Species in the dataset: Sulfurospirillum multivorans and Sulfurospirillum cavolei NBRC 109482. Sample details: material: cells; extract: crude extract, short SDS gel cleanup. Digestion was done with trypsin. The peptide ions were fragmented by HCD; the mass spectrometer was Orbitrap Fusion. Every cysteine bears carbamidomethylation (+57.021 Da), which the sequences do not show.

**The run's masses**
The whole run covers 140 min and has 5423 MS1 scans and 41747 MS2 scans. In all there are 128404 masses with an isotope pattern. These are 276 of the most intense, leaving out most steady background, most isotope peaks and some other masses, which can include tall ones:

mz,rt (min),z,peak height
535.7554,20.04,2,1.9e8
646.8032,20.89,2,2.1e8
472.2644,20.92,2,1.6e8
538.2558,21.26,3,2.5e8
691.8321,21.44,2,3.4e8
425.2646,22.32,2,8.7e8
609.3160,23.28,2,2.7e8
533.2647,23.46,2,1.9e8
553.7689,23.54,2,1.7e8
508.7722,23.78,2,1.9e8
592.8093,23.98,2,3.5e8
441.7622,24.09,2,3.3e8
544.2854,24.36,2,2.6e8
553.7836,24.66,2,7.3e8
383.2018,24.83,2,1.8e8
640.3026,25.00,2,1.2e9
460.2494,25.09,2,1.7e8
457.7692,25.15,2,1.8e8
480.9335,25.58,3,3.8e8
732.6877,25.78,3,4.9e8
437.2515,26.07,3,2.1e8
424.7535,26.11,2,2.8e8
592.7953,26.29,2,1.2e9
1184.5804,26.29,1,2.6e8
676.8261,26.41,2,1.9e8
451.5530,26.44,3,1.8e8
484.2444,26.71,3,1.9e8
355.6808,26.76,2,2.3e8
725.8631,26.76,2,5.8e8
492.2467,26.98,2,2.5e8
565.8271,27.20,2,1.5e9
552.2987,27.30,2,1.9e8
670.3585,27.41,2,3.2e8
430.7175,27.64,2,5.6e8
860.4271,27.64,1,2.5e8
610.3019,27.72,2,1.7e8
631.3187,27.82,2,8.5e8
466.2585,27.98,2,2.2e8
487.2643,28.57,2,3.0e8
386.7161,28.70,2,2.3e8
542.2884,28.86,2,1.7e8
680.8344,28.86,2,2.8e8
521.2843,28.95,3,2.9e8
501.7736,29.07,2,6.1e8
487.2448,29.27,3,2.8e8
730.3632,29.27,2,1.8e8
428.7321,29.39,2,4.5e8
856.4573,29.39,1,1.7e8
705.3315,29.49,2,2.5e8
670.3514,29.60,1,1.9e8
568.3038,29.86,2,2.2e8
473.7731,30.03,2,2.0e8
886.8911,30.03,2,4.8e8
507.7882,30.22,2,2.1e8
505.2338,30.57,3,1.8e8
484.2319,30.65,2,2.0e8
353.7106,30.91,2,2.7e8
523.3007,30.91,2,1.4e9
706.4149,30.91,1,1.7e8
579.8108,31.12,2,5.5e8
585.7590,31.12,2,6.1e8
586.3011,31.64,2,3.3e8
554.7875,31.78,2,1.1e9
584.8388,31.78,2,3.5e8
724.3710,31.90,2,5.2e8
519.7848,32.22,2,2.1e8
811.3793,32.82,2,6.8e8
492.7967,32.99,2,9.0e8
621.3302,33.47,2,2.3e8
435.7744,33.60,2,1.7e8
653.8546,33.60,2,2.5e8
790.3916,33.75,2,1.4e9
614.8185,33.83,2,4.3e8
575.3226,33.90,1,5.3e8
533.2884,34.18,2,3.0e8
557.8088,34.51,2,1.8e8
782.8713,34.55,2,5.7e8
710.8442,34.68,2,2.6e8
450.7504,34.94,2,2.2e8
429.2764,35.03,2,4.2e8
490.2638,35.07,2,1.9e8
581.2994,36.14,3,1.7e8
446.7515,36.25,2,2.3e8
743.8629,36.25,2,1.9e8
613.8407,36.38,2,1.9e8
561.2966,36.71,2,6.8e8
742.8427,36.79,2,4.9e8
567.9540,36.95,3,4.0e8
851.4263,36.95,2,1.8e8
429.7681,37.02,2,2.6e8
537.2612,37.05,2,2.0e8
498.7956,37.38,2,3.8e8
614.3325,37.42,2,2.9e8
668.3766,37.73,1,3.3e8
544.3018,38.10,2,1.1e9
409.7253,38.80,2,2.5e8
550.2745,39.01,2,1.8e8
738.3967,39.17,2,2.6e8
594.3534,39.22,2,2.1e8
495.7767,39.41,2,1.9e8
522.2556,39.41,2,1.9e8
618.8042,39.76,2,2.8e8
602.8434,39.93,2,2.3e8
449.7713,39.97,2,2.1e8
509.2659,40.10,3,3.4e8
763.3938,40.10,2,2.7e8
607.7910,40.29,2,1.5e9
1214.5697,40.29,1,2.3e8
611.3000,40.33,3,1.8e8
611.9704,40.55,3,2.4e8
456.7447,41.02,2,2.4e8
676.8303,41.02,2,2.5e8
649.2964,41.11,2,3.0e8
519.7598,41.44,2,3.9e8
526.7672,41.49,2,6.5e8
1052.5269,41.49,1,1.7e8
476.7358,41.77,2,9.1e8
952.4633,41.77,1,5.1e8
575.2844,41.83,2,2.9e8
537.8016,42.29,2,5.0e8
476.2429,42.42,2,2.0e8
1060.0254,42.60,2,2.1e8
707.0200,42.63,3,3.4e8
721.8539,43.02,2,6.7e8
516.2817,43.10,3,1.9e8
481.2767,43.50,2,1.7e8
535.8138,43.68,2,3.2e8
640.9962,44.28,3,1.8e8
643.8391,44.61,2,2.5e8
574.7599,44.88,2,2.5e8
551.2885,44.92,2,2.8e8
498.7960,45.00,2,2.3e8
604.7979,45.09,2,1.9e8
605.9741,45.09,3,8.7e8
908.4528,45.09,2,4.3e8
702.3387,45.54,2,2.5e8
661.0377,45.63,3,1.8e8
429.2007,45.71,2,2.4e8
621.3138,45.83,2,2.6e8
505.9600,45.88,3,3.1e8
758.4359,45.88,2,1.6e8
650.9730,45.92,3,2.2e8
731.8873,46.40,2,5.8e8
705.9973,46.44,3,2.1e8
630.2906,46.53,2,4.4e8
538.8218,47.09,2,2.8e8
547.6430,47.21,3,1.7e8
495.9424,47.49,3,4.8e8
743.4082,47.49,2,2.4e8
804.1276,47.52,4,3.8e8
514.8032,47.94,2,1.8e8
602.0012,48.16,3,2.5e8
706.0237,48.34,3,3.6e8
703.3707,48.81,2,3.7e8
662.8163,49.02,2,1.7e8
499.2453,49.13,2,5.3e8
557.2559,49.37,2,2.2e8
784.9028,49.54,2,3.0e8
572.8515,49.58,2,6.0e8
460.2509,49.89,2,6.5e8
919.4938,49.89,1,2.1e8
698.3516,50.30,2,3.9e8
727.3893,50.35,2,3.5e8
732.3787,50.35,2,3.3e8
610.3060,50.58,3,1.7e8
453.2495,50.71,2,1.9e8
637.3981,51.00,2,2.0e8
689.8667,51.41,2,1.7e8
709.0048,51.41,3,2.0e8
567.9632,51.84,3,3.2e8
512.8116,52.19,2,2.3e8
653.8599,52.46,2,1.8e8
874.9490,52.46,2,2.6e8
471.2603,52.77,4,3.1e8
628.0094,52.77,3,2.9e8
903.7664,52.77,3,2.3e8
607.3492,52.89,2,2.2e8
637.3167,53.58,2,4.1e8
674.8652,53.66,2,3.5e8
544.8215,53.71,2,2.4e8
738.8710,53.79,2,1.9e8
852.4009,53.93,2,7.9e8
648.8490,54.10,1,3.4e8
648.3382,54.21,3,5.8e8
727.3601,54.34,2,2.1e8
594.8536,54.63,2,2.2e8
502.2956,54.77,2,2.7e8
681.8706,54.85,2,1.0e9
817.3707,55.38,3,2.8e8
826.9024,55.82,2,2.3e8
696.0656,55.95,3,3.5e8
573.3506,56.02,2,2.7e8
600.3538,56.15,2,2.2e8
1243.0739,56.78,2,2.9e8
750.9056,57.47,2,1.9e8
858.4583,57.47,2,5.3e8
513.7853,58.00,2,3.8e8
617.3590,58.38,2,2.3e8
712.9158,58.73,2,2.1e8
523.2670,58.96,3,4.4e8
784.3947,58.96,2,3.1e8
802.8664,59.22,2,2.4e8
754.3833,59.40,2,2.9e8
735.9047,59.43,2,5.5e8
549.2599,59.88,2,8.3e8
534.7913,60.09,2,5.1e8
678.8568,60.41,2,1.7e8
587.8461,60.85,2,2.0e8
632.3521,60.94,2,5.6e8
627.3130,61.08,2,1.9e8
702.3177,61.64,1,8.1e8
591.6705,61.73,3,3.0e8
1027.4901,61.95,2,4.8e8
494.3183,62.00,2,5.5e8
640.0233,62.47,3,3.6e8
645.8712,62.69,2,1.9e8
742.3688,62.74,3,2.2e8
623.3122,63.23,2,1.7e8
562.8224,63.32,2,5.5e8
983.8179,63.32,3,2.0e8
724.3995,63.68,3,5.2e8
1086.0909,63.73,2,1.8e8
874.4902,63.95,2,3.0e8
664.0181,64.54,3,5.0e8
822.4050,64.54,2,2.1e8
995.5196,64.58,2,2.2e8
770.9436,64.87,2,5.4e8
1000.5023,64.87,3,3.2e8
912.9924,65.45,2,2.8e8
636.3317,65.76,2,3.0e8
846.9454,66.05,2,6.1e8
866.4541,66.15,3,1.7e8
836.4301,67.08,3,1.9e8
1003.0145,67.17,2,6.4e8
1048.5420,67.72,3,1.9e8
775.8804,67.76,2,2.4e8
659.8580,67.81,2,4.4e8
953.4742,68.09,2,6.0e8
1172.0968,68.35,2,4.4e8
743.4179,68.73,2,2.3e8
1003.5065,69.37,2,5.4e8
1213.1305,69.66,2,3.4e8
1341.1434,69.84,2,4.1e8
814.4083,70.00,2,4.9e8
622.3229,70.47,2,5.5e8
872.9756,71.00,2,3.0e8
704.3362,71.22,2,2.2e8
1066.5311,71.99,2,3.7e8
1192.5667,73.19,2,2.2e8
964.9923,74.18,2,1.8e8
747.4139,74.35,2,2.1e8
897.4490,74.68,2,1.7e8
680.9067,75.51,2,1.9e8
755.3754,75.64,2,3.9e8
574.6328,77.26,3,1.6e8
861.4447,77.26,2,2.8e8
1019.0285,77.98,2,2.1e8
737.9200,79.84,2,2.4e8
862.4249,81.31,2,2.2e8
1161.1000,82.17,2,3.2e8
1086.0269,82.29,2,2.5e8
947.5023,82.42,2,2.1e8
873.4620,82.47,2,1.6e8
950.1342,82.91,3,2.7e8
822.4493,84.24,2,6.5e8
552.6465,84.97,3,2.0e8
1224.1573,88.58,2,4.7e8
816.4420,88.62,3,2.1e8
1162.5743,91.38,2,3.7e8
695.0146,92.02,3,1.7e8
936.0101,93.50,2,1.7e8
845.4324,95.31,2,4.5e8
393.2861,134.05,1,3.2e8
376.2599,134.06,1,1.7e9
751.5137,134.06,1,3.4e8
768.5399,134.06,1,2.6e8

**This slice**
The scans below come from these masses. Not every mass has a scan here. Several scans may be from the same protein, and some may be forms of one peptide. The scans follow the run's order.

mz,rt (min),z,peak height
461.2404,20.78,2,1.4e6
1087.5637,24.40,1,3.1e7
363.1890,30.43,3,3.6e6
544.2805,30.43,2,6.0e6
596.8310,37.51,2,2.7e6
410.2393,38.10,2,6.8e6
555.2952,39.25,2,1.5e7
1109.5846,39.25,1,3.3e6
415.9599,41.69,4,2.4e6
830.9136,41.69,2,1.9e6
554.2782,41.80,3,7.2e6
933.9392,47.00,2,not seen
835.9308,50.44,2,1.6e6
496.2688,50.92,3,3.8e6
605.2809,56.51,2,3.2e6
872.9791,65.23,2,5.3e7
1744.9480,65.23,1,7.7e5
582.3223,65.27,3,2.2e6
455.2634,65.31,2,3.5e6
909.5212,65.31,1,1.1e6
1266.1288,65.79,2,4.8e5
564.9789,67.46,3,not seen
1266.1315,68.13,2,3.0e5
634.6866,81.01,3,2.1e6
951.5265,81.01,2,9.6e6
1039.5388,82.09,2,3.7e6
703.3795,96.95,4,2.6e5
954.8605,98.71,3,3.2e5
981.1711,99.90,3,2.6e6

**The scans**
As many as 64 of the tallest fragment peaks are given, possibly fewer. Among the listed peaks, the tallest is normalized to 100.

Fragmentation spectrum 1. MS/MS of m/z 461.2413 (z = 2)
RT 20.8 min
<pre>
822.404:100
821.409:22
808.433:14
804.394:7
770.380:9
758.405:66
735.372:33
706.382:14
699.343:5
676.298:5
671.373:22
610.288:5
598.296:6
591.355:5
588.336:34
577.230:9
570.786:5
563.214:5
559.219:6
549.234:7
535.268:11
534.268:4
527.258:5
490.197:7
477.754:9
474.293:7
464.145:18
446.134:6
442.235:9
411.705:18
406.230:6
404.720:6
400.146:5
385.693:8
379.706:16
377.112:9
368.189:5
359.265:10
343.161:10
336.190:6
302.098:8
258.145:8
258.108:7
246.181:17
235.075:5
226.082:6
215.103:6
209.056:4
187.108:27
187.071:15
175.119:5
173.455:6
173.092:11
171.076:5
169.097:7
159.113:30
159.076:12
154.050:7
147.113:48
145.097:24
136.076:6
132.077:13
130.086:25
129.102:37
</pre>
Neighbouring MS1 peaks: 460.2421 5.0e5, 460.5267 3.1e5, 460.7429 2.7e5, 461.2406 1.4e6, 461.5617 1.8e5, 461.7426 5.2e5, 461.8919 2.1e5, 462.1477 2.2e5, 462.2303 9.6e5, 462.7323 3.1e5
Identified fragments: 822.404 is y7, 758.405 is y7-CH4SO, 147.113 is y1, 129.102 is y1-H2O, 588.336 is y5, 735.372 is y6, 159.113 is a2, 187.108 is b2, 130.086 is y1-NH3, 671.373 is y6-CH4SO, 464.145 is internal SM(+15.99)ND, 411.705 is y7^2+, 246.181 is y2, 379.706 is y7-CH4SO^2+, 343.161 is internal NDI, 359.265 is y3, 377.112 is internal M(+15.99)ND, 169.097 is b2-H2O, 804.394 is y7-H2O, 474.293 is y4, 490.197 is internal M(+15.99)NDI, 336.190 is y6-CH4SO^2+, 563.214 is b5, 368.189 is y6^2+, 676.298 is b6, 235.075 is internal SM(+15.99)
Plausible peptides:
1. VSM(+15.99)NDIVK (near certain)
Protein: Transcriptional regulator, TetR family (SMUL_1358, A0AA86ALT8)

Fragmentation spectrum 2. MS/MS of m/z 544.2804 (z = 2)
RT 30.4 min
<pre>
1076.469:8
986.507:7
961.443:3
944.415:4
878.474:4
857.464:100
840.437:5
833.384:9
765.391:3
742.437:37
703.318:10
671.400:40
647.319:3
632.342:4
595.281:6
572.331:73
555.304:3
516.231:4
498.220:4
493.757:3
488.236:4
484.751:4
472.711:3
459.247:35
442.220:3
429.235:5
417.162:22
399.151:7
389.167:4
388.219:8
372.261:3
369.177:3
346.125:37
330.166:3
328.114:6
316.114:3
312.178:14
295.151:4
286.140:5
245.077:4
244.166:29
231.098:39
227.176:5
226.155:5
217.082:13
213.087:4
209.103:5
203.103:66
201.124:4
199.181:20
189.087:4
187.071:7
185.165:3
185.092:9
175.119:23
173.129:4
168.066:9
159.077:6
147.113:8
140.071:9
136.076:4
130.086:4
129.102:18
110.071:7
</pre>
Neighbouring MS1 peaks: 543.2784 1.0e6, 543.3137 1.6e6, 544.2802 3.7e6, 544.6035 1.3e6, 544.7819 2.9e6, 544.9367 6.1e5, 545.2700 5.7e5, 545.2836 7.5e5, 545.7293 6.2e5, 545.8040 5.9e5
Identified fragments: 857.464 is y7, 572.331 is y4, 203.103 is a2, 671.400 is y5, 231.098 is b2, 346.125 is b3, 742.437 is y6, 459.247 is y3, 175.119 is y1, 417.162 is b4, 312.178 is y2, 217.082 is internal ED-CO, 986.507 is y8, 399.151 is b4-H2O, 110.071 is immonium H, 187.071 is internal DA, 328.114 is b3-H2O, 159.077 is internal DA-CO, 286.140 is internal DAV, 429.235 is y7^2+, 840.437 is y7-NH3, 389.167 is a4, 498.220 is b5-H2O, 516.231 is b5, 295.151 is y2-NH3, 213.087 is b2-H2O, 488.236 is a5, 484.751 is y8-H2O^2+, 245.077 is internal ED, 442.220 is y3-NH3, 493.757 is y8^2+, 555.304 is y4-NH3, 316.114 is internal EDA
Plausible peptides:
1. TEDAVLFHR (near certain)
Protein: Transcriptional regulator, TetR family (SMUL_1358, A0AA86ALT8)

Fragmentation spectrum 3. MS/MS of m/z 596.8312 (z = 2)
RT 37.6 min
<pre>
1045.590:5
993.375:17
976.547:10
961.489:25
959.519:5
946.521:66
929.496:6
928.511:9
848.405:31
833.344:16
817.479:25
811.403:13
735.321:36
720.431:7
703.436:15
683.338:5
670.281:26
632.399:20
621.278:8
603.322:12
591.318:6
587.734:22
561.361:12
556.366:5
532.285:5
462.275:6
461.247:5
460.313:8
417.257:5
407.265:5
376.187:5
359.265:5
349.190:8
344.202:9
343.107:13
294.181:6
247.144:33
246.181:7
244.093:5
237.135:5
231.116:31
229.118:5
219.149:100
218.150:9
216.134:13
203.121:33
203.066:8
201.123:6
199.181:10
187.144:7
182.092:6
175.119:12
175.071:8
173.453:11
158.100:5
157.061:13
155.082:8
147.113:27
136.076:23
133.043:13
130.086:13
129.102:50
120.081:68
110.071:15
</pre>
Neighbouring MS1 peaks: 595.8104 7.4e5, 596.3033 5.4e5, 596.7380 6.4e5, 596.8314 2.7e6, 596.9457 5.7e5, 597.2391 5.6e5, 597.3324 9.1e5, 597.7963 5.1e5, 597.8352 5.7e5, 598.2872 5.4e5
Identified fragments: 219.149 is a2, 120.081 is immonium F, 946.521 is y9, 129.102 is y1-H2O, 247.144 is b2, 147.113 is y1, 817.479 is y8, 632.399 is y6, 703.436 is y7, 130.086 is y1-NH3, 561.361 is y5, 928.511 is y9-H2O, 460.313 is y4, 246.181 is y2, 929.496 is y9-NH3, 201.123 is internal VE-CO, 1045.590 is y10, 229.118 is internal VE, 244.093 is internal EN, 359.265 is y3, 376.187 is b3
Plausible peptides:
1. FVENAATTIVK (near certain)
Protein: Fumarate reductase-like flavoprotein (SMUL_3018, A0AA86E3W5)

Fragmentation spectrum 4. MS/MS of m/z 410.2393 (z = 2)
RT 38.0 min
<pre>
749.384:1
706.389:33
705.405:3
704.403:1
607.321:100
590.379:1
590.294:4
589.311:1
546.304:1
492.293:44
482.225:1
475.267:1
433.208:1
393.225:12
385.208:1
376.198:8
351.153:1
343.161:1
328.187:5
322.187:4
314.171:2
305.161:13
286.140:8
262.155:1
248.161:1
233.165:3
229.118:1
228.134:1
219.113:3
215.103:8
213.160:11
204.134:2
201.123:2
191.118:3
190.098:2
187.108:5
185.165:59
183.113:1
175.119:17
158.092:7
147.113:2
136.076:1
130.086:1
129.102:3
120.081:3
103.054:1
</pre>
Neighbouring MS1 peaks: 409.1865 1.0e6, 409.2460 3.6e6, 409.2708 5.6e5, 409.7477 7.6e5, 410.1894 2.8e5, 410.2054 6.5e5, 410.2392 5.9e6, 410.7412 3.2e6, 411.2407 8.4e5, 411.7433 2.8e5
Identified fragments: 607.321 is y5, 185.165 is a2, 492.293 is y4, 706.389 is y6, 175.119 is y1, 305.161 is y2-NH3, 393.225 is y3, 213.160 is b2, 286.140 is internal DVA, 376.198 is y3-NH3, 215.103 is internal VD, 158.092 is y1-NH3, 187.108 is internal VD-CO, 328.187 is b3, 322.187 is y2, 590.294 is y5-NH3, 219.113 is internal AF, 191.118 is internal AF-CO, 120.081 is immonium F, 314.171 is internal VDV, 475.267 is y4-NH3, 589.311 is y5-H2O, 433.208 is internal DVAF, 385.208 is internal VDVA
Plausible peptides:
1. IVDVAFR (near certain)
Protein: Transcriptional regulator, TetR family (SMUL_1358, A0AA86ALT8)

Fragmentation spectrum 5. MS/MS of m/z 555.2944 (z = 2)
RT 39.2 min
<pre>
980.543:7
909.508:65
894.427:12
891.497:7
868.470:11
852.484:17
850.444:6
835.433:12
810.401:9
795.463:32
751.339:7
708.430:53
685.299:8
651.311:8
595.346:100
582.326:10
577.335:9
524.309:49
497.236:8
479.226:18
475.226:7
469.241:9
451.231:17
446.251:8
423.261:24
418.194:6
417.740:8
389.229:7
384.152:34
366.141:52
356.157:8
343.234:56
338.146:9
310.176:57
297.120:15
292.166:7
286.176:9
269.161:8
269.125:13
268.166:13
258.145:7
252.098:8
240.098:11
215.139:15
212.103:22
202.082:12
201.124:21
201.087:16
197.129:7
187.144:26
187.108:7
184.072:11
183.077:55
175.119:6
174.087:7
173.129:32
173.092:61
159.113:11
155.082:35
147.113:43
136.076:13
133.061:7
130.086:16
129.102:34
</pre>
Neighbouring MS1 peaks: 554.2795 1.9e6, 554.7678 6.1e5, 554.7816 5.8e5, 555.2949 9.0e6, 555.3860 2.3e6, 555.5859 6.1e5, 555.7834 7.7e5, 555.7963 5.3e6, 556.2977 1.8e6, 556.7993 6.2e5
Identified fragments: 595.346 is y5, 909.508 is y9, 173.092 is a2, 310.176 is y2, 183.077 is b2-H2O, 708.430 is y6, 524.309 is y4, 147.113 is y1, 384.152 is b5-H2O, 129.102 is y1-H2O, 173.129 is internal SL-CO, 795.463 is y7, 187.144 is internal TL-CO, 423.261 is y3, 201.124 is internal SL, 852.484 is y8, 201.087 is b2, 130.086 is y1-NH3, 297.120 is b4-H2O, 215.139 is internal TL, 268.166 is internal LAT-H2O, 136.076 is immonium Y, 202.082 is internal GGS, 184.072 is internal GGS-H2O, 240.098 is b3-H2O, 286.176 is internal LAT, 577.335 is y5-H2O, 446.251 is y9-H2O^2+, 417.740 is y8-H2O^2+, 497.236 is b6-H2O, 891.497 is y9-H2O, 980.543 is y10, 197.129 is internal TL-H2O, 389.229 is y7-H2O^2+, 292.166 is y2-H2O, 258.145 is internal GSL
Plausible peptides:
1. EAGGSLATLYK (near certain)
Protein: Transcriptional regulator, TetR family (SMUL_1358, A0AA86ALT8)

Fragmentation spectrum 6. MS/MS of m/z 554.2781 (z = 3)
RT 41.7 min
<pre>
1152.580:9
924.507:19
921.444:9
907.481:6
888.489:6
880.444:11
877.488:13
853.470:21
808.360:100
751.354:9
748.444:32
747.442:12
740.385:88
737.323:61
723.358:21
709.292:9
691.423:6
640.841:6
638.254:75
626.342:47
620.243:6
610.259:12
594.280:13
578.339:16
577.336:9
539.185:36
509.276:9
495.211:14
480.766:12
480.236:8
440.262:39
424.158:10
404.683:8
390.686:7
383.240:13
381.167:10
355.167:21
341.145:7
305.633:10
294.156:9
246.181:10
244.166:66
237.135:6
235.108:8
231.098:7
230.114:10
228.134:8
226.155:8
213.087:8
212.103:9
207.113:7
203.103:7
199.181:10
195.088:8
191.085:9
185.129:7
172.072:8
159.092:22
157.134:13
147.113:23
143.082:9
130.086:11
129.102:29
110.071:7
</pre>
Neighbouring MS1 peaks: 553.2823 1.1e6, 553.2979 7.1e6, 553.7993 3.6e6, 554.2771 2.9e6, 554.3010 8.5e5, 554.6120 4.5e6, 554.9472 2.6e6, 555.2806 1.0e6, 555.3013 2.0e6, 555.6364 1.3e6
Identified fragments: 808.360 is b8, 740.385 is y6, 638.254 is b6, 737.323 is b7, 626.342 is y5, 440.262 is y4, 539.185 is b5, 129.102 is y1-H2O, 147.113 is y1, 159.092 is immonium W, 723.358 is y6-NH3, 853.470 is y7, 924.507 is y8, 495.211 is internal NWGH, 157.134 is internal AI-CO, 383.240 is y3, 610.259 is a6, 130.086 is y1-NH3, 424.158 is b4, 381.167 is internal WGH, 246.181 is y2, 294.156 is internal GHV, 921.444 is b9, 195.088 is internal GH, 404.683 is b8^2+, 228.134 is internal IN, 172.072 is internal GN, 480.236 is internal WGHV, 185.129 is internal AI, 110.071 is immonium H, 907.481 is y8-NH3, 237.135 is internal HV, 620.243 is b6-H2O
Plausible peptides:
1. DGNHDVVAINWGHVK (near certain)
Protein: ATP synthase epsilon chain (atpC, A0AA86ALE6)

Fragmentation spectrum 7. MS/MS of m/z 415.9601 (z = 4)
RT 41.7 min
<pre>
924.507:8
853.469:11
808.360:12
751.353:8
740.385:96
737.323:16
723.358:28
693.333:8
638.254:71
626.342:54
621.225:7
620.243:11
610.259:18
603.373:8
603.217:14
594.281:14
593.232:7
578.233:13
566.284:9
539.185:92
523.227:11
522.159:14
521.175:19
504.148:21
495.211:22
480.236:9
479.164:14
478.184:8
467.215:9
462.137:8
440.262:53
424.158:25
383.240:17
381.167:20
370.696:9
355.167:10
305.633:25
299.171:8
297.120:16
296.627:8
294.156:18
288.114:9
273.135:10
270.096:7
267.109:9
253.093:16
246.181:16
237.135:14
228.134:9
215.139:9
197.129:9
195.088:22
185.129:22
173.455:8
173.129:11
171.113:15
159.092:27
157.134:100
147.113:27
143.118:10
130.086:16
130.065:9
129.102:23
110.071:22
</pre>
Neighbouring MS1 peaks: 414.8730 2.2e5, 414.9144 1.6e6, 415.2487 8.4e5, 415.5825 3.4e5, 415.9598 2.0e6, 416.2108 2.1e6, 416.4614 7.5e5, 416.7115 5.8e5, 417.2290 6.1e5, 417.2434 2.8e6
The same neutral mass as scan 6, in a different charge state and at about the same time. Shared peaks include scan 6's y1, y2, y3, y4, y5, y6, y7 and y8.
Identified fragments: 157.134 is internal AI-CO, 740.385 is y6, 539.185 is b5, 638.254 is b6, 626.342 is y5, 440.262 is y4, 723.358 is y6-NH3, 159.092 is immonium W, 147.113 is y1, 424.158 is b4, 129.102 is y1-H2O, 495.211 is internal NWGH, 185.129 is internal AI, 195.088 is internal GH, 110.071 is immonium H, 381.167 is internal WGH, 521.175 is b5-H2O, 294.156 is internal GHV, 610.259 is a6, 383.240 is y3, 253.093 is internal HD, 130.086 is y1-NH3, 246.181 is y2, 737.323 is b7, 171.113 is internal VA, 237.135 is internal HV, 522.159 is b5-NH3, 808.360 is b8, 853.469 is y7, 620.243 is b6-H2O, 143.118 is internal VA-CO, 228.134 is internal IN, 480.236 is internal WGHV, 370.696 is y6^2+, 924.507 is y8, 299.171 is internal AIN, 621.225 is b6-NH3, 270.096 is b5^2+
Plausible peptides:
1. DGNHDVVAINWGHVK (near certain)
Protein: ATP synthase epsilon chain (atpC, A0AA86ALE6)

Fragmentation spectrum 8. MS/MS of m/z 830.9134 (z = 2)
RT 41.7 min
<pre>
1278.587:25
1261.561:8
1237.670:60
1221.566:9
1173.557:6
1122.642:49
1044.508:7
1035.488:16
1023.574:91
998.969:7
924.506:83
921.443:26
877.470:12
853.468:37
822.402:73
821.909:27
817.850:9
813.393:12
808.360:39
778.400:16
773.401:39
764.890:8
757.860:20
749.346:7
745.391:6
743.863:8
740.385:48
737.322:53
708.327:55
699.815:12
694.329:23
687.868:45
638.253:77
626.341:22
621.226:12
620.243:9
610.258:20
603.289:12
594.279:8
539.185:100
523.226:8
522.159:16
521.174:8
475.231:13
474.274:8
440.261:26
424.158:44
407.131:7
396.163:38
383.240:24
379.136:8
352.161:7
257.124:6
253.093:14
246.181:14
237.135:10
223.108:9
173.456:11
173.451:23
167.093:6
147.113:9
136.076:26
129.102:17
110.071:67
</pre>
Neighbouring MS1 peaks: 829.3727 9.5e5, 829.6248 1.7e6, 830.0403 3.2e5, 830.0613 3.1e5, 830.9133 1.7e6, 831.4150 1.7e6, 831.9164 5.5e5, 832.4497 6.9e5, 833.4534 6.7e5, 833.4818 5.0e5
The same neutral mass as scan 6, in a different charge state and at about the same time. Shared peaks include that scan's y1, y2, y3, y4, y5, y6, y7 and y8.
Identified fragments: 539.185 is b5, 1023.574 is y9, 924.506 is y8, 638.253 is b6, 822.402 is p-NH3^2+, 110.071 is immonium H, 1237.670 is y11, 708.327 is b13^2+, 737.322 is b7, 1122.642 is y10, 740.385 is y6, 687.868 is y12^2+, 424.158 is b4, 808.360 is b8, 773.401 is y14^2+, 396.163 is a4, 853.468 is y7, 821.909 is p-H2O^2+, 921.443 is b9, 440.261 is y4, 1278.587 is b12, 383.240 is y3, 626.341 is y5, 610.258 is a6, 757.860 is b14^2+, 129.102 is y1-H2O, 522.159 is b5-NH3, 1035.488 is b10, 246.181 is y2, 253.093 is internal HD, 621.226 is b6-NH3, 699.815 is b13-NH3^2+, 237.135 is internal HV, 1221.566 is b11, 147.113 is y1, 620.243 is b6-H2O, 764.890 is y14-NH3^2+, 1261.561 is b12-NH3, 521.174 is b5-H2O, 407.131 is b4-NH3, 749.346 is b14-NH3^2+, 352.161 is internal HDV
Plausible peptides:
1. DGNHDVVAINWGHVK (near certain)
Protein: ATP synthase epsilon chain (atpC, A0AA86ALE6)

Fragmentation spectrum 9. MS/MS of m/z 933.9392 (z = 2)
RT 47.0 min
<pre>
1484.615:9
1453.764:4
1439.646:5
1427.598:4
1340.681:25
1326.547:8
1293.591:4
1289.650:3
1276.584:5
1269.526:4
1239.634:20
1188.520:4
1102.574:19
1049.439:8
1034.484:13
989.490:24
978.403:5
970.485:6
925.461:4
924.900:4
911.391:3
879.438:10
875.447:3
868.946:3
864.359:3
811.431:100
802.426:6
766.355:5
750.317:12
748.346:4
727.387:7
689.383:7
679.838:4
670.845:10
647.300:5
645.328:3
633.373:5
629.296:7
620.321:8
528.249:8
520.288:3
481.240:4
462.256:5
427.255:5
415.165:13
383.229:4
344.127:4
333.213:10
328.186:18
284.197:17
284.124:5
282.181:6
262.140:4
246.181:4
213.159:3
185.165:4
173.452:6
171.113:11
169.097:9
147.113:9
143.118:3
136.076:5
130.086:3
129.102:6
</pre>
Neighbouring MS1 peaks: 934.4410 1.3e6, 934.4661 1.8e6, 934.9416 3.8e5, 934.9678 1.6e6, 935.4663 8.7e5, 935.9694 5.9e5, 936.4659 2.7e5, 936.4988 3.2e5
Identified fragments: 284.197 is b3, 750.317 is y6, 171.113 is b2, 147.113 is y1, 1484.615 is y14, 1049.439 is y9, 1326.547 is y12, 129.102 is y1-H2O, 136.076 is immonium Y, 978.403 is y8, 1269.526 is y11, 262.140 is y2, 1427.598 is y13, 143.118 is a2, 130.086 is y1-NH3, 864.359 is y7
Plausible peptides:
1. AVIVGTGGYANNPEMMDK (near certain)
Protein: Fumarate reductase-like flavoprotein (SMUL_3018, A0AA86E3W5)
Probable co-eluting peptide: MDPAITHINADNIESVK/2 at m/z 934.47, with 246.181 is y2, 333.213 is y3, 344.127 is b3, 415.165 is b4, 462.256 is y4, 528.249 is b5, 629.296 is b6, 689.383 is y6, 766.355 is b7, 875.447 is y8, 879.438 is b8, 989.490 is y9, 1102.574 is y10, 1239.634 is y11, 1293.591 is b12, 1340.681 is y12, 1453.764 is y13

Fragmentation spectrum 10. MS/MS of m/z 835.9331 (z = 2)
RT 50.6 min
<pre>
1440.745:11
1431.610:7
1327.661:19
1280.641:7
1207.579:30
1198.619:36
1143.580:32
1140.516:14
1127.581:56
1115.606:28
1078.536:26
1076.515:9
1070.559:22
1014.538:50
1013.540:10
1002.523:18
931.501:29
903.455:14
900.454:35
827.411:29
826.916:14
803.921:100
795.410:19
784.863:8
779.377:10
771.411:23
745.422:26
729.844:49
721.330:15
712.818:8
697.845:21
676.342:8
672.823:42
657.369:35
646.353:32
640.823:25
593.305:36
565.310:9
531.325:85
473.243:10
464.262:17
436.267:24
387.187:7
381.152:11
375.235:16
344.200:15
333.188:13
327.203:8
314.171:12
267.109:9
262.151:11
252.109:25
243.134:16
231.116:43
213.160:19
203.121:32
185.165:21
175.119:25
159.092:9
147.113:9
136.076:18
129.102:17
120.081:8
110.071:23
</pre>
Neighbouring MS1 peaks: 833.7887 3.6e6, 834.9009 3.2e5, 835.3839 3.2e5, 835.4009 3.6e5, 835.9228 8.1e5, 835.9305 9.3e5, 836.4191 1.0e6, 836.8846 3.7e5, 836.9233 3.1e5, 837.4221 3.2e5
Identified fragments: 1127.581 is y11, 231.116 is b2, 1198.619 is y12, 900.454 is b9, 657.369 is y6, 203.121 is a2, 1207.579 is b12-H2O, 827.411 is p-NH3^2+, 175.119 is y1, 771.411 is b8, 1070.559 is y10, 1327.661 is y13, 344.200 is b3, 333.188 is y3, 314.171 is internal LEA, 1440.745 is y14, 1013.540 is y9, 473.243 is b4
Plausible peptides:
1. MVLEAGGIENPNIGTR (near certain)
Protein: Fumarate reductase-like flavoprotein (SMUL_3018, A0AA86E3W5)
Probable co-eluting peptide: LVNHEM(+15.99)WVDGVLSR/2 at m/z 835.92, with 213.160 is b2, 262.151 is y2, 327.203 is b3, 375.235 is y3, 464.262 is b4, 531.325 is y5, 593.305 is b5, 646.353 is y6, 745.422 is y7, 931.501 is y8, 1078.536 is y9, 1140.516 is b9

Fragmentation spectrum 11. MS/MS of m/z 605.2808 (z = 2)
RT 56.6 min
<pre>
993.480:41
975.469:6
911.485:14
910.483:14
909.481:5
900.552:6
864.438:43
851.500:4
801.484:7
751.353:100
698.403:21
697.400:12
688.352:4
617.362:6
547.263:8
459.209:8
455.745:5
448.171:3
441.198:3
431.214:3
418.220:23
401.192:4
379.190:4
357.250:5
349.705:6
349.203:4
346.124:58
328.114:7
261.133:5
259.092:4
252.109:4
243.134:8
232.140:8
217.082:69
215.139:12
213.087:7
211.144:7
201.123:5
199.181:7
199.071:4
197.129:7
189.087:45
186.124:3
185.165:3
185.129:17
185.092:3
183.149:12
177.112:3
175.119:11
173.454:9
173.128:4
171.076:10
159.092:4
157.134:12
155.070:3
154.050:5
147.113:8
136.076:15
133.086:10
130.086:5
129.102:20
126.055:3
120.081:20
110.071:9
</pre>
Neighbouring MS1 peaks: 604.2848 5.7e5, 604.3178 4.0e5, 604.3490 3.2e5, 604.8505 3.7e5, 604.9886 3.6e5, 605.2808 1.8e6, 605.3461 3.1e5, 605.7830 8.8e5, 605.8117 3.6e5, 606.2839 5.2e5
Identified fragments: 751.353 is y6, 217.082 is b2, 346.124 is b3, 189.087 is a2, 864.438 is y7, 993.480 is y8, 418.220 is y3, 120.081 is immonium F, 215.139 is internal EL-CO, 175.119 is y1, 232.140 is y2, 459.209 is b4, 547.263 is y4, 243.134 is internal EL, 328.114 is b3-H2O, 975.469 is y8-H2O, 159.092 is immonium W, 259.092 is internal EE, 199.071 is b2-H2O, 401.192 is y3-NH3, 431.214 is a4, 441.198 is b4-H2O
Plausible peptides:
1. SEELFGEWGR (near certain)
Protein: Transcriptional regulator, TetR family (SMUL_1358, A0AA86ALT8)

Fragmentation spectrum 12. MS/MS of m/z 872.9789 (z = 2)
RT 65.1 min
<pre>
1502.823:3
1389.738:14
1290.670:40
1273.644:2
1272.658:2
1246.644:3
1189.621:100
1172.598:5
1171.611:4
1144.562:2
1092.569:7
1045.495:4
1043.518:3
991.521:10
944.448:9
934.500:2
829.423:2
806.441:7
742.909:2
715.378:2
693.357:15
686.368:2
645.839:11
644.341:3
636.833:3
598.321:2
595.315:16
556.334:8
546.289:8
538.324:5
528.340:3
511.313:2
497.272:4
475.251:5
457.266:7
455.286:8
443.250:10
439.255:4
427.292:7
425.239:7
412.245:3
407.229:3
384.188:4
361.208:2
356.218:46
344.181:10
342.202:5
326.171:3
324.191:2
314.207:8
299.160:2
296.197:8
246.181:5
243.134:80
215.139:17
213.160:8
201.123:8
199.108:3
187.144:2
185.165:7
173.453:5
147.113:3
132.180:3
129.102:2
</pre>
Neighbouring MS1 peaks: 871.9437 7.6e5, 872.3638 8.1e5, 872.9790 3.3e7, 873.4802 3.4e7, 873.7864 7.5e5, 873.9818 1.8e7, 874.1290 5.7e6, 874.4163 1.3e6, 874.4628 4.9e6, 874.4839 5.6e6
Identified fragments: 1189.621 is y11, 243.134 is b2, 356.218 is b3, 1290.670 is y12, 215.139 is a2, 595.315 is y11^2+, 693.357 is y6, 1389.738 is y13, 645.839 is y12^2+, 344.181 is y3-NH3, 443.250 is internal EIVT, 991.521 is y9, 314.207 is internal IVT, 455.286 is b4, 546.289 is y5, 296.197 is internal IVT-H2O, 201.123 is internal VT, 556.334 is b5, 213.160 is internal IV, 806.441 is y7, 427.292 is a4, 1092.569 is y10, 185.165 is internal IV-CO, 246.181 is y2, 1172.598 is y11-NH3, 475.251 is y4, 342.202 is internal EIV, 538.324 is b5-H2O, 497.272 is internal PTGQI, 1171.611 is y11-H2O, 384.188 is internal PTGQ, 147.113 is y1, 199.108 is internal TP, 644.341 is internal PTGQIF, 1502.823 is y14, 636.833 is y12-H2O^2+, 528.340 is a5, 129.102 is y1-H2O, 1273.644 is y12-NH3, 934.500 is y8, 742.909 is y14-H2O^2+, 686.368 is y13-H2O^2+, 1272.658 is y12-H2O, 361.208 is y3, 324.191 is internal EIV-H2O
Plausible peptides:
1. LEIVTPTGQIFANDVK (near certain)
Protein: ATP synthase epsilon chain (atpC, A0AA86ALE6)

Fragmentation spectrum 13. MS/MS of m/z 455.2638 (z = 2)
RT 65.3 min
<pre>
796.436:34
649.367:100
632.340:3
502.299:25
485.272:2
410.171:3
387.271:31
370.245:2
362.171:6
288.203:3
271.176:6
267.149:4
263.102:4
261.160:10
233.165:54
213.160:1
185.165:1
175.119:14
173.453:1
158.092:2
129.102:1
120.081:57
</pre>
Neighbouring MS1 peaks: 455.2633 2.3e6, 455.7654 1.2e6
Identified fragments: 649.367 is y5, 120.081 is immonium F, 233.165 is a2, 796.436 is y6, 387.271 is y3, 502.299 is y4, 175.119 is y1, 261.160 is b2, 271.176 is y2-NH3, 362.171 is internal FDV, 263.102 is internal FD, 288.203 is y2, 632.340 is y5-NH3, 410.171 is internal FFD, 370.245 is y3-NH3, 485.272 is y4-NH3, 158.092 is y1-NH3, 185.165 is internal VI-CO, 213.160 is internal VI
Plausible peptides:
1. LFFDVIR (near certain)
Protein: Transcriptional regulator, TetR family (SMUL_1358, A0AA86ALT8)

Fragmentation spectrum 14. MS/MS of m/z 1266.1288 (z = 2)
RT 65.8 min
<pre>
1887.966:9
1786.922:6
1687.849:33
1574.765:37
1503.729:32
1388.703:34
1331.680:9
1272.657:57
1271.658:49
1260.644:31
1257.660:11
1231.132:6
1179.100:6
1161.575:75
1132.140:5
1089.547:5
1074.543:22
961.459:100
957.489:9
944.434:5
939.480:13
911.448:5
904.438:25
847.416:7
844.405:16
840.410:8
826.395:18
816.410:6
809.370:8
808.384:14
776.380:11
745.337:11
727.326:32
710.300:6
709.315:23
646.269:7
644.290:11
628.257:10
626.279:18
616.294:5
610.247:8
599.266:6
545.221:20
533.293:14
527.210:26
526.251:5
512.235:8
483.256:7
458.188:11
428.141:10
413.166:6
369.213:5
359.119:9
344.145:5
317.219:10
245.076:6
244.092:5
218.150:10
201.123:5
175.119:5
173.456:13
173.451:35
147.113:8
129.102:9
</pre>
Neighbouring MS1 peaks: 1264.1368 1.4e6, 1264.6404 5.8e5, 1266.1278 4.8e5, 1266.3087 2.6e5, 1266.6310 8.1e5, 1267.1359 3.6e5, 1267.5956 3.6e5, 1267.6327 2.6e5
Identified fragments: 961.459 is y10, 1161.575 is y12, 1574.765 is y17, 1388.703 is y15, 1687.849 is y18, 1503.729 is y16, 727.326 is b7-H2O, 1260.644 is y13, 527.210 is b5-H2O, 904.438 is y9, 1074.543 is y11, 545.221 is b5, 826.395 is b8-H2O, 626.279 is b6-H2O, 844.405 is b8, 533.293 is y5, 939.480 is b9-H2O, 458.188 is b4, 745.337 is b7, 644.290 is b6, 776.380 is y7, 218.150 is y2, 317.219 is y3, 1887.966 is y20, 359.119 is internal DEN, 957.489 is b9, 1331.680 is y14, 129.102 is y1-H2O, 147.113 is y1, 847.416 is y8, 816.410 is a8, 245.076 is internal DE, 1786.922 is y19, 344.145 is b3, 201.123 is y2-NH3, 944.434 is y10-NH3, 244.092 is internal EN, 616.294 is a6
Plausible peptides:
1. VDENSVTVLADGAVSIGGANESEVAK (near certain)
Protein: ATP synthase epsilon chain (atpC, A0AA86ALE6)

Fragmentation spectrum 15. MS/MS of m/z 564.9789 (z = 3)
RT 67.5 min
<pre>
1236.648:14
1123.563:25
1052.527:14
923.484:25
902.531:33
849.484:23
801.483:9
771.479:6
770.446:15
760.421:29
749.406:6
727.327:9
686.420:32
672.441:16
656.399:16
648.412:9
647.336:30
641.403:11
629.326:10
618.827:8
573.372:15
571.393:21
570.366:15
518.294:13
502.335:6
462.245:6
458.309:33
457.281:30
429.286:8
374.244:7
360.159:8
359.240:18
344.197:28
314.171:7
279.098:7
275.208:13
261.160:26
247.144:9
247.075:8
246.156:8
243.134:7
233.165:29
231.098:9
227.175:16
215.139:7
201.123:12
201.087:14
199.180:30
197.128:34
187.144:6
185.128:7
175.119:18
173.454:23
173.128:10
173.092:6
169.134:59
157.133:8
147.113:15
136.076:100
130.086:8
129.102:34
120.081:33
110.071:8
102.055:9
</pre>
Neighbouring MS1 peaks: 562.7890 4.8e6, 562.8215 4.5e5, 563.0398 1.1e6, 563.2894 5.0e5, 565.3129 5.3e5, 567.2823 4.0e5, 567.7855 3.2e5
Identified fragments: 136.076 is immonium Y, 169.134 is a2, 129.102 is y1-H2O, 197.128 is b2, 120.081 is immonium F, 647.336 is y5, 199.180 is internal II-CO, 457.281 is b4, 760.421 is y6, 233.165 is internal FI-CO, 344.197 is b3, 261.160 is internal FI, 1123.563 is y9, 923.484 is y7, 227.175 is internal II, 570.366 is b5, 147.113 is y1, 770.446 is b7, 1236.648 is y10, 1052.527 is y8, 201.087 is internal AE, 518.294 is y4, 275.208 is y2, 641.403 is b6, 629.326 is y5-H2O, 102.055 is immonium E, 247.144 is internal VF, 157.133 is internal IA-CO, 130.086 is y1-NH3, 429.286 is a4, 618.827 is y10^2+, 314.171 is internal IAE, 243.134 is internal LE, 374.244 is internal FII, 215.139 is internal LE-CO, 185.128 is internal IA, 173.092 is internal AE-CO, 462.245 is y7^2+
Plausible peptides:
1. PVFIIAEYLENEKK (near certain)
Protein: Transcriptional regulator, TetR family (SMUL_1358, A0AA86ALT8)

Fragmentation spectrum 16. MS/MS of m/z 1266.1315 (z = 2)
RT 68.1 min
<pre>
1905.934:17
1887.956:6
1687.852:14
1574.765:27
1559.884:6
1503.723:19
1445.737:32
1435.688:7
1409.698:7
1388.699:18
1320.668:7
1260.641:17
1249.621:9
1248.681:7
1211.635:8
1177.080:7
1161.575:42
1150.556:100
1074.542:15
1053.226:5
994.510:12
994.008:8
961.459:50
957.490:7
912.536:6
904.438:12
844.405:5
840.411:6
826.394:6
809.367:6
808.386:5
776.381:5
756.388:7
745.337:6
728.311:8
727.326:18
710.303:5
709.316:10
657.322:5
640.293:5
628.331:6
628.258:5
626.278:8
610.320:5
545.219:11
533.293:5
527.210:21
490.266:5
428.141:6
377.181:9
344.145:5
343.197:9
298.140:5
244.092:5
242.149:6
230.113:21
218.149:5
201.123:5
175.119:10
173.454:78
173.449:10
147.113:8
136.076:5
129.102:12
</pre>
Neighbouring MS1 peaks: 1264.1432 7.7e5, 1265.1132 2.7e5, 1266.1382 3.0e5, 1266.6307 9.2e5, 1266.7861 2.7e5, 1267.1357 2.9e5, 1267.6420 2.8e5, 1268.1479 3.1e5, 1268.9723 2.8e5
The same precursor as scan 14, but 2 min later. Shared peaks include scan 14's y11, y12, y13, y15, y16, y17, y18 and y20.
Identified fragments: 1150.556 is y24-NH3^2+, 961.459 is y10, 1161.575 is y12, 1574.765 is y17, 527.210 is b5-H2O, 1503.723 is y16, 1388.699 is y15, 727.326 is b7-H2O, 1260.641 is y13, 1074.542 is y11, 1687.852 is y18, 129.102 is y1-H2O, 904.438 is y9, 545.219 is b5, 147.113 is y1, 626.278 is b6-H2O, 728.311 is b7-NH3, 957.490 is b9, 745.337 is b7, 1887.956 is y20, 826.394 is b8-H2O, 218.149 is y2, 244.092 is internal EN, 344.145 is b3, 201.123 is y2-NH3, 533.293 is y5, 844.405 is b8, 776.381 is y7
Plausible peptides:
1. VDENSVTVLADGAVSIGGANESEVAK (near certain)
Protein: ATP synthase epsilon chain (atpC, A0AA86ALE6)

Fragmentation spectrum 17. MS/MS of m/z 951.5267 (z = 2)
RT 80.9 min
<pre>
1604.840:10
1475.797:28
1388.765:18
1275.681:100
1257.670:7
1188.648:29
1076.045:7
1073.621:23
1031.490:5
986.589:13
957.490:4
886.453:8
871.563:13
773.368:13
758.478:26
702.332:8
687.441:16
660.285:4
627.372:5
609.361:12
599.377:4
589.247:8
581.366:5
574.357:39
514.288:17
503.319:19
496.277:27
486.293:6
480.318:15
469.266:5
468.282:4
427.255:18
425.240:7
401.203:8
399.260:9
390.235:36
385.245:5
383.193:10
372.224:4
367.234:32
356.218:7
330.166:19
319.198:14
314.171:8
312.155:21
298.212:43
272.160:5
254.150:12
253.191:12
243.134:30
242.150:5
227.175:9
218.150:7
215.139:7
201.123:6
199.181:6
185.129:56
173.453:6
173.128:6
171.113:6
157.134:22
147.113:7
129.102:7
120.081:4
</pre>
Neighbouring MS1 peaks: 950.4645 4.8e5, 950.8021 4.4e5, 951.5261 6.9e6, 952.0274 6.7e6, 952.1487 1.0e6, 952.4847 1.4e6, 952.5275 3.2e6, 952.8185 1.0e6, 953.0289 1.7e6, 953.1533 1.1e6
Identified fragments: 1275.681 is y13, 185.129 is b2, 298.212 is b3, 574.357 is y6, 390.235 is y4, 243.134 is internal LE, 1188.648 is y12, 1475.797 is y15, 496.277 is b5-H2O, 758.478 is y8, 1073.621 is y11, 157.134 is a2, 312.155 is internal LES-H2O, 503.319 is y5, 330.166 is internal LES, 1388.765 is y14, 427.255 is b4, 514.288 is b5, 687.441 is y7, 319.198 is y3, 871.563 is y9, 986.589 is y10, 609.361 is b6-H2O, 1604.840 is y16, 227.175 is internal LL, 399.260 is a4, 147.113 is y1, 218.150 is y2, 356.218 is internal LLE, 1257.670 is y13-H2O, 129.102 is y1-H2O, 215.139 is internal LE-CO, 201.123 is y2-NH3, 486.293 is y5-NH3, 199.181 is internal LL-CO, 1031.490 is b10, 627.372 is b6, 599.377 is a6, 372.224 is y4-H2O
Plausible peptides:
1. ALLESISDSDIAIAIATAK (near certain)
Protein: ATP synthase epsilon chain (atpC, A0AA86ALE6)

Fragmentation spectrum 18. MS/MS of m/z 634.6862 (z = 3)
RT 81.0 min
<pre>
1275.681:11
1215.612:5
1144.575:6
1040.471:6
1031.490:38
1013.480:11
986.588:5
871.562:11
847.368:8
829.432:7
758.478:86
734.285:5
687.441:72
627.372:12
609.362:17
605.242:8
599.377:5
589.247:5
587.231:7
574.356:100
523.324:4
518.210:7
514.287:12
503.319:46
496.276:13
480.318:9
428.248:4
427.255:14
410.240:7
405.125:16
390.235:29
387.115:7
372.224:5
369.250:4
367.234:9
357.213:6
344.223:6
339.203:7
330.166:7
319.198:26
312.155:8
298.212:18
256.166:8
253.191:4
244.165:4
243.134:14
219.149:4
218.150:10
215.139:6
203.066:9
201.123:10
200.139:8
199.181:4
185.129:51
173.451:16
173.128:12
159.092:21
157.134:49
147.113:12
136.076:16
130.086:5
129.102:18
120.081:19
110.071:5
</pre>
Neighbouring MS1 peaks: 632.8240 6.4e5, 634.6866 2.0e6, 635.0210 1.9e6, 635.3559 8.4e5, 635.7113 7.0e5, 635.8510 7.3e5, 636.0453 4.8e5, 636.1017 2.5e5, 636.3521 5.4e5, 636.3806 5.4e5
The same neutral mass as scan 17, in a different charge state and at about the same time. The peaks in common include scan 17's y4, y5, y6, y7, y8, y9, y10 and y13.
Identified fragments: 574.356 is y6, 758.478 is y8, 687.441 is y7, 185.129 is b2, 157.134 is a2, 503.319 is y5, 1031.490 is b10, 390.235 is y4, 319.198 is y3, 129.102 is y1-H2O, 298.212 is b3, 609.362 is b6-H2O, 405.125 is internal SDSD, 243.134 is internal LE, 427.255 is b4, 496.276 is b5-H2O, 147.113 is y1, 627.372 is b6, 514.287 is b5, 1275.681 is y13, 1013.480 is b10-H2O, 871.562 is y9, 218.150 is y2, 201.123 is y2-NH3, 203.066 is internal SD, 256.166 is internal AIA, 200.139 is y2-H2O, 312.155 is internal LES-H2O, 330.166 is internal LES, 829.432 is b8, 344.223 is y7^2+, 215.139 is internal LE-CO, 1144.575 is b11, 357.213 is internal AIAT, 986.588 is y10, 130.086 is y1-NH3, 1215.612 is b12, 372.224 is y4-H2O, 599.377 is a6, 369.250 is internal IAIA
Plausible peptides:
1. ALLESISDSDIAIAIATAK (near certain)
Protein: ATP synthase epsilon chain (atpC, A0AA86ALE6)

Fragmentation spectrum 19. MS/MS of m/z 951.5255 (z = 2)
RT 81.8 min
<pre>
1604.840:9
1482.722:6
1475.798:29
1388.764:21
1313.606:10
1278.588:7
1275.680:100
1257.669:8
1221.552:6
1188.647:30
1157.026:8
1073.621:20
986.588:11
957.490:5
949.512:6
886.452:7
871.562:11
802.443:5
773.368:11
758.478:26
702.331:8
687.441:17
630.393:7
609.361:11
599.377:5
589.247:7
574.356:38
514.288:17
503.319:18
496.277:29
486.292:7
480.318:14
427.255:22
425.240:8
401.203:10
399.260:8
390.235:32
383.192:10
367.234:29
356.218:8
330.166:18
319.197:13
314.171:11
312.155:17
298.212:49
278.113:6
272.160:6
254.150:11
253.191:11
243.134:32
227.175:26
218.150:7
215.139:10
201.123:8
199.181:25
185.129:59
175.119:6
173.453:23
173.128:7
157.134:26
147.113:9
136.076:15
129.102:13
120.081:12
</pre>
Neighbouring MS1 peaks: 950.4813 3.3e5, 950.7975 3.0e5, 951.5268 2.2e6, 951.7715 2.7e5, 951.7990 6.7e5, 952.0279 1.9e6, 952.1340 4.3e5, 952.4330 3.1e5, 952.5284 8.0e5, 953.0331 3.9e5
The same neutral mass as scan 18, in a different charge state. Recurring here: that scan's y4, y5, y6, y7, y8, y9, y10 and y13.
Identified fragments: 1275.680 is y13, 185.129 is b2, 298.212 is b3, 574.356 is y6, 390.235 is y4, 243.134 is internal LE, 1188.647 is y12, 1475.798 is y15, 496.277 is b5-H2O, 758.478 is y8, 227.175 is internal LL, 157.134 is a2, 199.181 is internal LL-CO, 427.255 is b4, 1388.764 is y14, 1073.621 is y11, 330.166 is internal LES, 503.319 is y5, 312.155 is internal LES-H2O, 687.441 is y7, 514.288 is b5, 129.102 is y1-H2O, 319.197 is y3, 871.562 is y9, 609.361 is b6-H2O, 986.588 is y10, 215.139 is internal LE-CO, 147.113 is y1, 1604.840 is y16, 1257.669 is y13-H2O, 356.218 is internal LLE, 399.260 is a4, 201.123 is y2-NH3, 218.150 is y2, 486.292 is y5-NH3
Plausible peptides:
1. ALLESISDSDIAIAIATAK (near certain)
Protein: ATP synthase epsilon chain (atpC, A0AA86ALE6)

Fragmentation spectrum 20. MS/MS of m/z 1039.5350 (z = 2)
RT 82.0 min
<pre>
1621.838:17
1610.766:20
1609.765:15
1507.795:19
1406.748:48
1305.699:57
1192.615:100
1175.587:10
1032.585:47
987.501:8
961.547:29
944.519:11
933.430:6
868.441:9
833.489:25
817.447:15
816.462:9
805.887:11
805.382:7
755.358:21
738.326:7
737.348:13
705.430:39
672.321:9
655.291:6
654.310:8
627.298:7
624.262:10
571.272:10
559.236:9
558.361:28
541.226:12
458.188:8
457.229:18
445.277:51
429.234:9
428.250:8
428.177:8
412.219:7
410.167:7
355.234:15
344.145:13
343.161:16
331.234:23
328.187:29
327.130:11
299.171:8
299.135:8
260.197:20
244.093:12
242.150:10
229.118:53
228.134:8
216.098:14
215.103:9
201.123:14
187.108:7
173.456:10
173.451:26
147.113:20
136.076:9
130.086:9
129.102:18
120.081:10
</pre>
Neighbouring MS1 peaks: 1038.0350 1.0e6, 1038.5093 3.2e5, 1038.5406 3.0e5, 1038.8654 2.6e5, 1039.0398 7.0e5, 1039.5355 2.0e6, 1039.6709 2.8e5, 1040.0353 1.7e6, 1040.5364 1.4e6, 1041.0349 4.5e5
Identified fragments: 1192.615 is y10, 1305.699 is y11, 229.118 is b2, 445.277 is y4, 1406.748 is y12, 1032.585 is y9, 705.430 is y6, 961.547 is y8, 328.187 is b3, 558.361 is y5, 833.489 is y7, 331.234 is y3, 755.358 is b7-H2O, 260.197 is y2, 147.113 is y1, 1507.795 is y13, 457.229 is b4, 129.102 is y1-H2O, 1621.838 is y14, 343.161 is internal VEN, 201.123 is a2, 216.098 is internal NT, 344.145 is internal DVE, 244.093 is internal EN, 944.519 is y8-NH3, 571.272 is b5, 1175.587 is y10-NH3, 120.081 is immonium F, 215.103 is internal DV, 429.234 is a4, 130.086 is y1-NH3, 868.441 is b8-H2O, 816.462 is y7-NH3, 672.321 is b6, 458.188 is internal DVEN, 299.171 is internal LNA, 428.250 is y4-NH3, 228.134 is internal LN, 654.310 is b6-H2O, 187.108 is internal DV-CO, 655.291 is b6-NH3
Plausible peptides:
1. IDVENTTLCAQQFLNALK (near certain)
Protein: Transcriptional regulator, TetR family (SMUL_1358, A0AA86ALT8)

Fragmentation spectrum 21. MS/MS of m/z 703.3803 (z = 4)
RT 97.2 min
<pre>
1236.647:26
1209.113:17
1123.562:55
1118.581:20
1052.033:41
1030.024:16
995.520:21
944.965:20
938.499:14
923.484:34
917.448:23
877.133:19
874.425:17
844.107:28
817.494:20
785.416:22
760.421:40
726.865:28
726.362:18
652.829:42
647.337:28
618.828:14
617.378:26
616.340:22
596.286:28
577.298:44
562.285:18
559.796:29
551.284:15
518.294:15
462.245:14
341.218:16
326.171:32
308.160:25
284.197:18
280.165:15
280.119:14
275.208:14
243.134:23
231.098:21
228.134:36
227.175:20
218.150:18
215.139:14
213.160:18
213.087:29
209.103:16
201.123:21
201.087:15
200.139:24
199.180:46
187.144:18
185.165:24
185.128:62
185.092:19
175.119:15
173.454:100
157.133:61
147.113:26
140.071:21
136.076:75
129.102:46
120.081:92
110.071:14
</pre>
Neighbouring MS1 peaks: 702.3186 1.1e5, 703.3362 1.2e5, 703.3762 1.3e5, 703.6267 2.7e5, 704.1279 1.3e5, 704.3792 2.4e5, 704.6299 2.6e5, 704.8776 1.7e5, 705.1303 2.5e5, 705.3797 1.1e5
Compared with scan 15, the neutral mass is about 1117.58 Da heavier. Recurring here: scan 15's y4, y5, y6, y7, y7^2+, y9, y10 and y10^2+.
Identified fragments: 120.081 is immonium F, 136.076 is immonium Y, 1123.562 is y9, 129.102 is y1-H2O, 760.421 is y6, 923.484 is y7, 326.171 is b3-H2O, 213.087 is b2-H2O, 647.337 is y5, 1236.647 is y10, 147.113 is y1, 785.416 is y19^3+, 231.098 is b2, 1118.581 is b9, 562.285 is y9^2+, 341.218 is internal ILN, 518.294 is y4, 462.245 is y7^2+, 275.208 is y2, 618.828 is y10^2+
Plausible peptides:
1. ETILNLM(+15.99)MRPVFIIAEYLENEKK (toss-up)
2. ETILNLMM(+15.99)RPVFIIAEYLENEKK (toss-up)
Too few site-determining ions to place the modification firmly.
Protein: Transcriptional regulator, TetR family (SMUL_1358, A0AA86ALT8)

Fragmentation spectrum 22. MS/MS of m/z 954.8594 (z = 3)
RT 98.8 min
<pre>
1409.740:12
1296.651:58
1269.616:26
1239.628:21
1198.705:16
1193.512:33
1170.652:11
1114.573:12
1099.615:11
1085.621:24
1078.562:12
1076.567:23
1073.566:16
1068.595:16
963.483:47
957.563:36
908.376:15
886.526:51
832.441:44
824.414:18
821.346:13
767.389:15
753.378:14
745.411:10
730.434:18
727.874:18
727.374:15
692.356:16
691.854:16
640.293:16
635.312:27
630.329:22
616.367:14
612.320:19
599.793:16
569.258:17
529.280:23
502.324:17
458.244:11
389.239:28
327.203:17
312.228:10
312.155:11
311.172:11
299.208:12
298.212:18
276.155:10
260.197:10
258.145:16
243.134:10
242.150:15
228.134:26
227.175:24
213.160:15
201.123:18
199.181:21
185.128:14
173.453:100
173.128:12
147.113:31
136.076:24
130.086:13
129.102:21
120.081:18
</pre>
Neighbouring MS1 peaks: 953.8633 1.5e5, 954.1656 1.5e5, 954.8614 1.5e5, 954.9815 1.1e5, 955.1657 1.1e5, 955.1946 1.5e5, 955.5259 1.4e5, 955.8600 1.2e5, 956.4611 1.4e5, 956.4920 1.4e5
Identified fragments: 886.526 is y8, 957.563 is y9, 147.113 is y1, 389.239 is y3, 1085.621 is y10, 129.102 is y1-H2O, 120.081 is immonium F, 730.434 is y6, 502.324 is y4, 1198.705 is y11, 1068.595 is y10-NH3, 767.389 is b15-H2O^2+, 130.086 is y1-NH3, 260.197 is y2
Plausible peptides:
1. EGEFGVLPNHASLVTLLQAGVIDIELK (very likely)
Protein: ATP synthase epsilon chain (atpC, A0AA86ALE6)
Probable co-eluting peptide: VGAVMATPVDQEALAIGYLMSENIIEK/3 at m/z 954.83, with 228.134 is b3, 276.155 is y2, 327.203 is b4, 458.244 is b5, 529.280 is b6, 616.367 is y5, 630.329 is b7, 745.411 is y6, 832.441 is y7, 963.483 is y8, 1076.567 is y9, 1239.628 is y10, 1269.616 is b13, 1296.651 is y11, 1409.740 is y12

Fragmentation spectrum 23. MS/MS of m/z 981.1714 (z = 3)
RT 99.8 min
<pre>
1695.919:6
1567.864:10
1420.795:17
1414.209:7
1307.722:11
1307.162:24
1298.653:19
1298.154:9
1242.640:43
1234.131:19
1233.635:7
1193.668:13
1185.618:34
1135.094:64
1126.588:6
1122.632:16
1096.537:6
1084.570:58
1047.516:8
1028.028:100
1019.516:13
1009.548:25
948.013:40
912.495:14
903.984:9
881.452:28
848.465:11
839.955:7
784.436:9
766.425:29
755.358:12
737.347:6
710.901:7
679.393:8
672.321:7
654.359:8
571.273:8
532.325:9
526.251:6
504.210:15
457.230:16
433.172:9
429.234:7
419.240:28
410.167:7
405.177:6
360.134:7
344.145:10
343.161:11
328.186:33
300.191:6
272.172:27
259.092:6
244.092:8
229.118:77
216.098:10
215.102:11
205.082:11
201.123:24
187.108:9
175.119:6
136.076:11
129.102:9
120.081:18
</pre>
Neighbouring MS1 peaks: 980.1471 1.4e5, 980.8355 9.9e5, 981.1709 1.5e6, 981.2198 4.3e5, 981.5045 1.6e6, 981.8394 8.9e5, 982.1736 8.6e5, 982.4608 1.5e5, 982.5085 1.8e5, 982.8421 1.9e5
Identified fragments: 1028.028 is y17^2+, 229.118 is b2, 1135.094 is y19^2+, 1084.570 is y18^2+, 1242.640 is y21^2+, 948.013 is y16^2+, 1185.618 is y20^2+, 328.186 is b3, 766.425 is y6, 881.452 is y7, 419.240 is y3, 272.172 is y2, 1009.548 is y8, 1307.162 is y22^2+, 201.123 is a2, 1234.131 is y21-NH3^2+, 1298.653 is y22-NH3^2+, 120.081 is immonium F, 1420.795 is y12, 457.230 is b4, 1122.632 is y9, 912.495 is y15^2+, 1193.668 is y10, 1019.516 is y17-NH3^2+, 755.358 is b7-H2O, 1307.722 is y11, 848.465 is y14^2+, 215.102 is internal DV, 343.161 is internal VEN, 216.098 is internal NT, 1567.864 is y13, 344.145 is internal DVE, 903.984 is y15-NH3^2+, 784.436 is y13^2+, 1298.154 is y22-H2O^2+, 187.108 is internal DV-CO, 532.325 is y4, 244.092 is internal EN, 571.273 is b5, 679.393 is y5, 654.359 is y11^2+, 710.901 is y12^2+, 360.134 is internal CAQ, 429.234 is a4, 1414.209 is y24^2+, 672.321 is b6, 1233.635 is y21-H2O^2+, 839.955 is y14-NH3^2+, 1126.588 is y19-NH3^2+, 175.119 is y1, 1695.919 is y14, 300.191 is a3
Plausible peptides:
1. IDVENTTLCAQQFLNALKDSFIFPR at M+1 (near certain)
Protein: Transcriptional regulator, TetR family (SMUL_1358, A0AA86ALT8)

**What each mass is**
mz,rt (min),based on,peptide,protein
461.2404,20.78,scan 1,VSM(+15.99)NDIVK,"Transcriptional regulator, TetR family (A0AA86ALT8)"
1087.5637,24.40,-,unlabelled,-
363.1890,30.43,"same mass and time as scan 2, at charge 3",TEDAVLFHR,"Transcriptional regulator, TetR family (A0AA86ALT8)"
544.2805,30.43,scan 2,TEDAVLFHR,"Transcriptional regulator, TetR family (A0AA86ALT8)"
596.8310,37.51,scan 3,FVENAATTIVK,Fumarate reductase-like flavoprotein (A0AA86E3W5)
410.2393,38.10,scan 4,IVDVAFR,"Transcriptional regulator, TetR family (A0AA86ALT8)"
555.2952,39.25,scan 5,EAGGSLATLYK,"Transcriptional regulator, TetR family (A0AA86ALT8)"
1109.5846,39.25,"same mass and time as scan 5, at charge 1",EAGGSLATLYK,"Transcriptional regulator, TetR family (A0AA86ALT8)"
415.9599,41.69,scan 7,DGNHDVVAINWGHVK,atpC
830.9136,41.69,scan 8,DGNHDVVAINWGHVK,atpC
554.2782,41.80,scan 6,DGNHDVVAINWGHVK,atpC
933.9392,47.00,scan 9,AVIVGTGGYANNPEMMDK,Fumarate reductase-like flavoprotein (A0AA86E3W5)
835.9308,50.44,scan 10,MVLEAGGIENPNIGTR,Fumarate reductase-like flavoprotein (A0AA86E3W5)
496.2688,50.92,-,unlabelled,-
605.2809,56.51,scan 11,SEELFGEWGR,"Transcriptional regulator, TetR family (A0AA86ALT8)"
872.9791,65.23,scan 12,LEIVTPTGQIFANDVK,atpC
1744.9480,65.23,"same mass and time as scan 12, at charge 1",LEIVTPTGQIFANDVK,atpC
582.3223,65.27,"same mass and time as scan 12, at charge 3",LEIVTPTGQIFANDVK,atpC
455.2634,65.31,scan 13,LFFDVIR,"Transcriptional regulator, TetR family (A0AA86ALT8)"
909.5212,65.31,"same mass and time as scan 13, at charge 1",LFFDVIR,"Transcriptional regulator, TetR family (A0AA86ALT8)"
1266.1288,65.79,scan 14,VDENSVTVLADGAVSIGGANESEVAK,atpC
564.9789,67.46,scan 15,PVFIIAEYLENEKK,"Transcriptional regulator, TetR family (A0AA86ALT8)"
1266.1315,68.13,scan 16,VDENSVTVLADGAVSIGGANESEVAK,atpC
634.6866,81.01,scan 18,ALLESISDSDIAIAIATAK,atpC
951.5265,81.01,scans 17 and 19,ALLESISDSDIAIAIATAK,atpC
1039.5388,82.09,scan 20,IDVENTTLCAQQFLNALK,"Transcriptional regulator, TetR family (A0AA86ALT8)"
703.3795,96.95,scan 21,ETILNLM(+15.99)MRPVFIIAEYLENEKK (site uncertain),"Transcriptional regulator, TetR family (A0AA86ALT8)"
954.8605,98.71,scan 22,EGEFGVLPNHASLVTLLQAGVIDIELK,atpC
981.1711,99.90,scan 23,IDVENTTLCAQQFLNALKDSFIFPR at M+1,"Transcriptional regulator, TetR family (A0AA86ALT8)"

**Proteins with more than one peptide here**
- Scans 1, 2, 4, 5, 11, 13, 15, 20, 21 and 23: 10 peptides of Transcriptional regulator, TetR family (SMUL_1358, A0AA86ALT8). These scans cover residues 26-32, 42-60, 77-86, 105-120, 136-158 and 162-186 of its 217 residues.
- Scans 3, 9 and 10: 3 peptides of Fumarate reductase-like flavoprotein (SMUL_3018, A0AA86E3W5). These scans cover residues 93-103, 189-206 and 231-246 of its 490 residues.
- Scans 6, 7, 8, 12, 14, 16, 17, 18, 19 and 22: 5 peptides of ATP synthase epsilon chain (atpC, A0AA86ALE6). These scans cover residues 6-21, 29-96 and 103-121 of its 131 residues.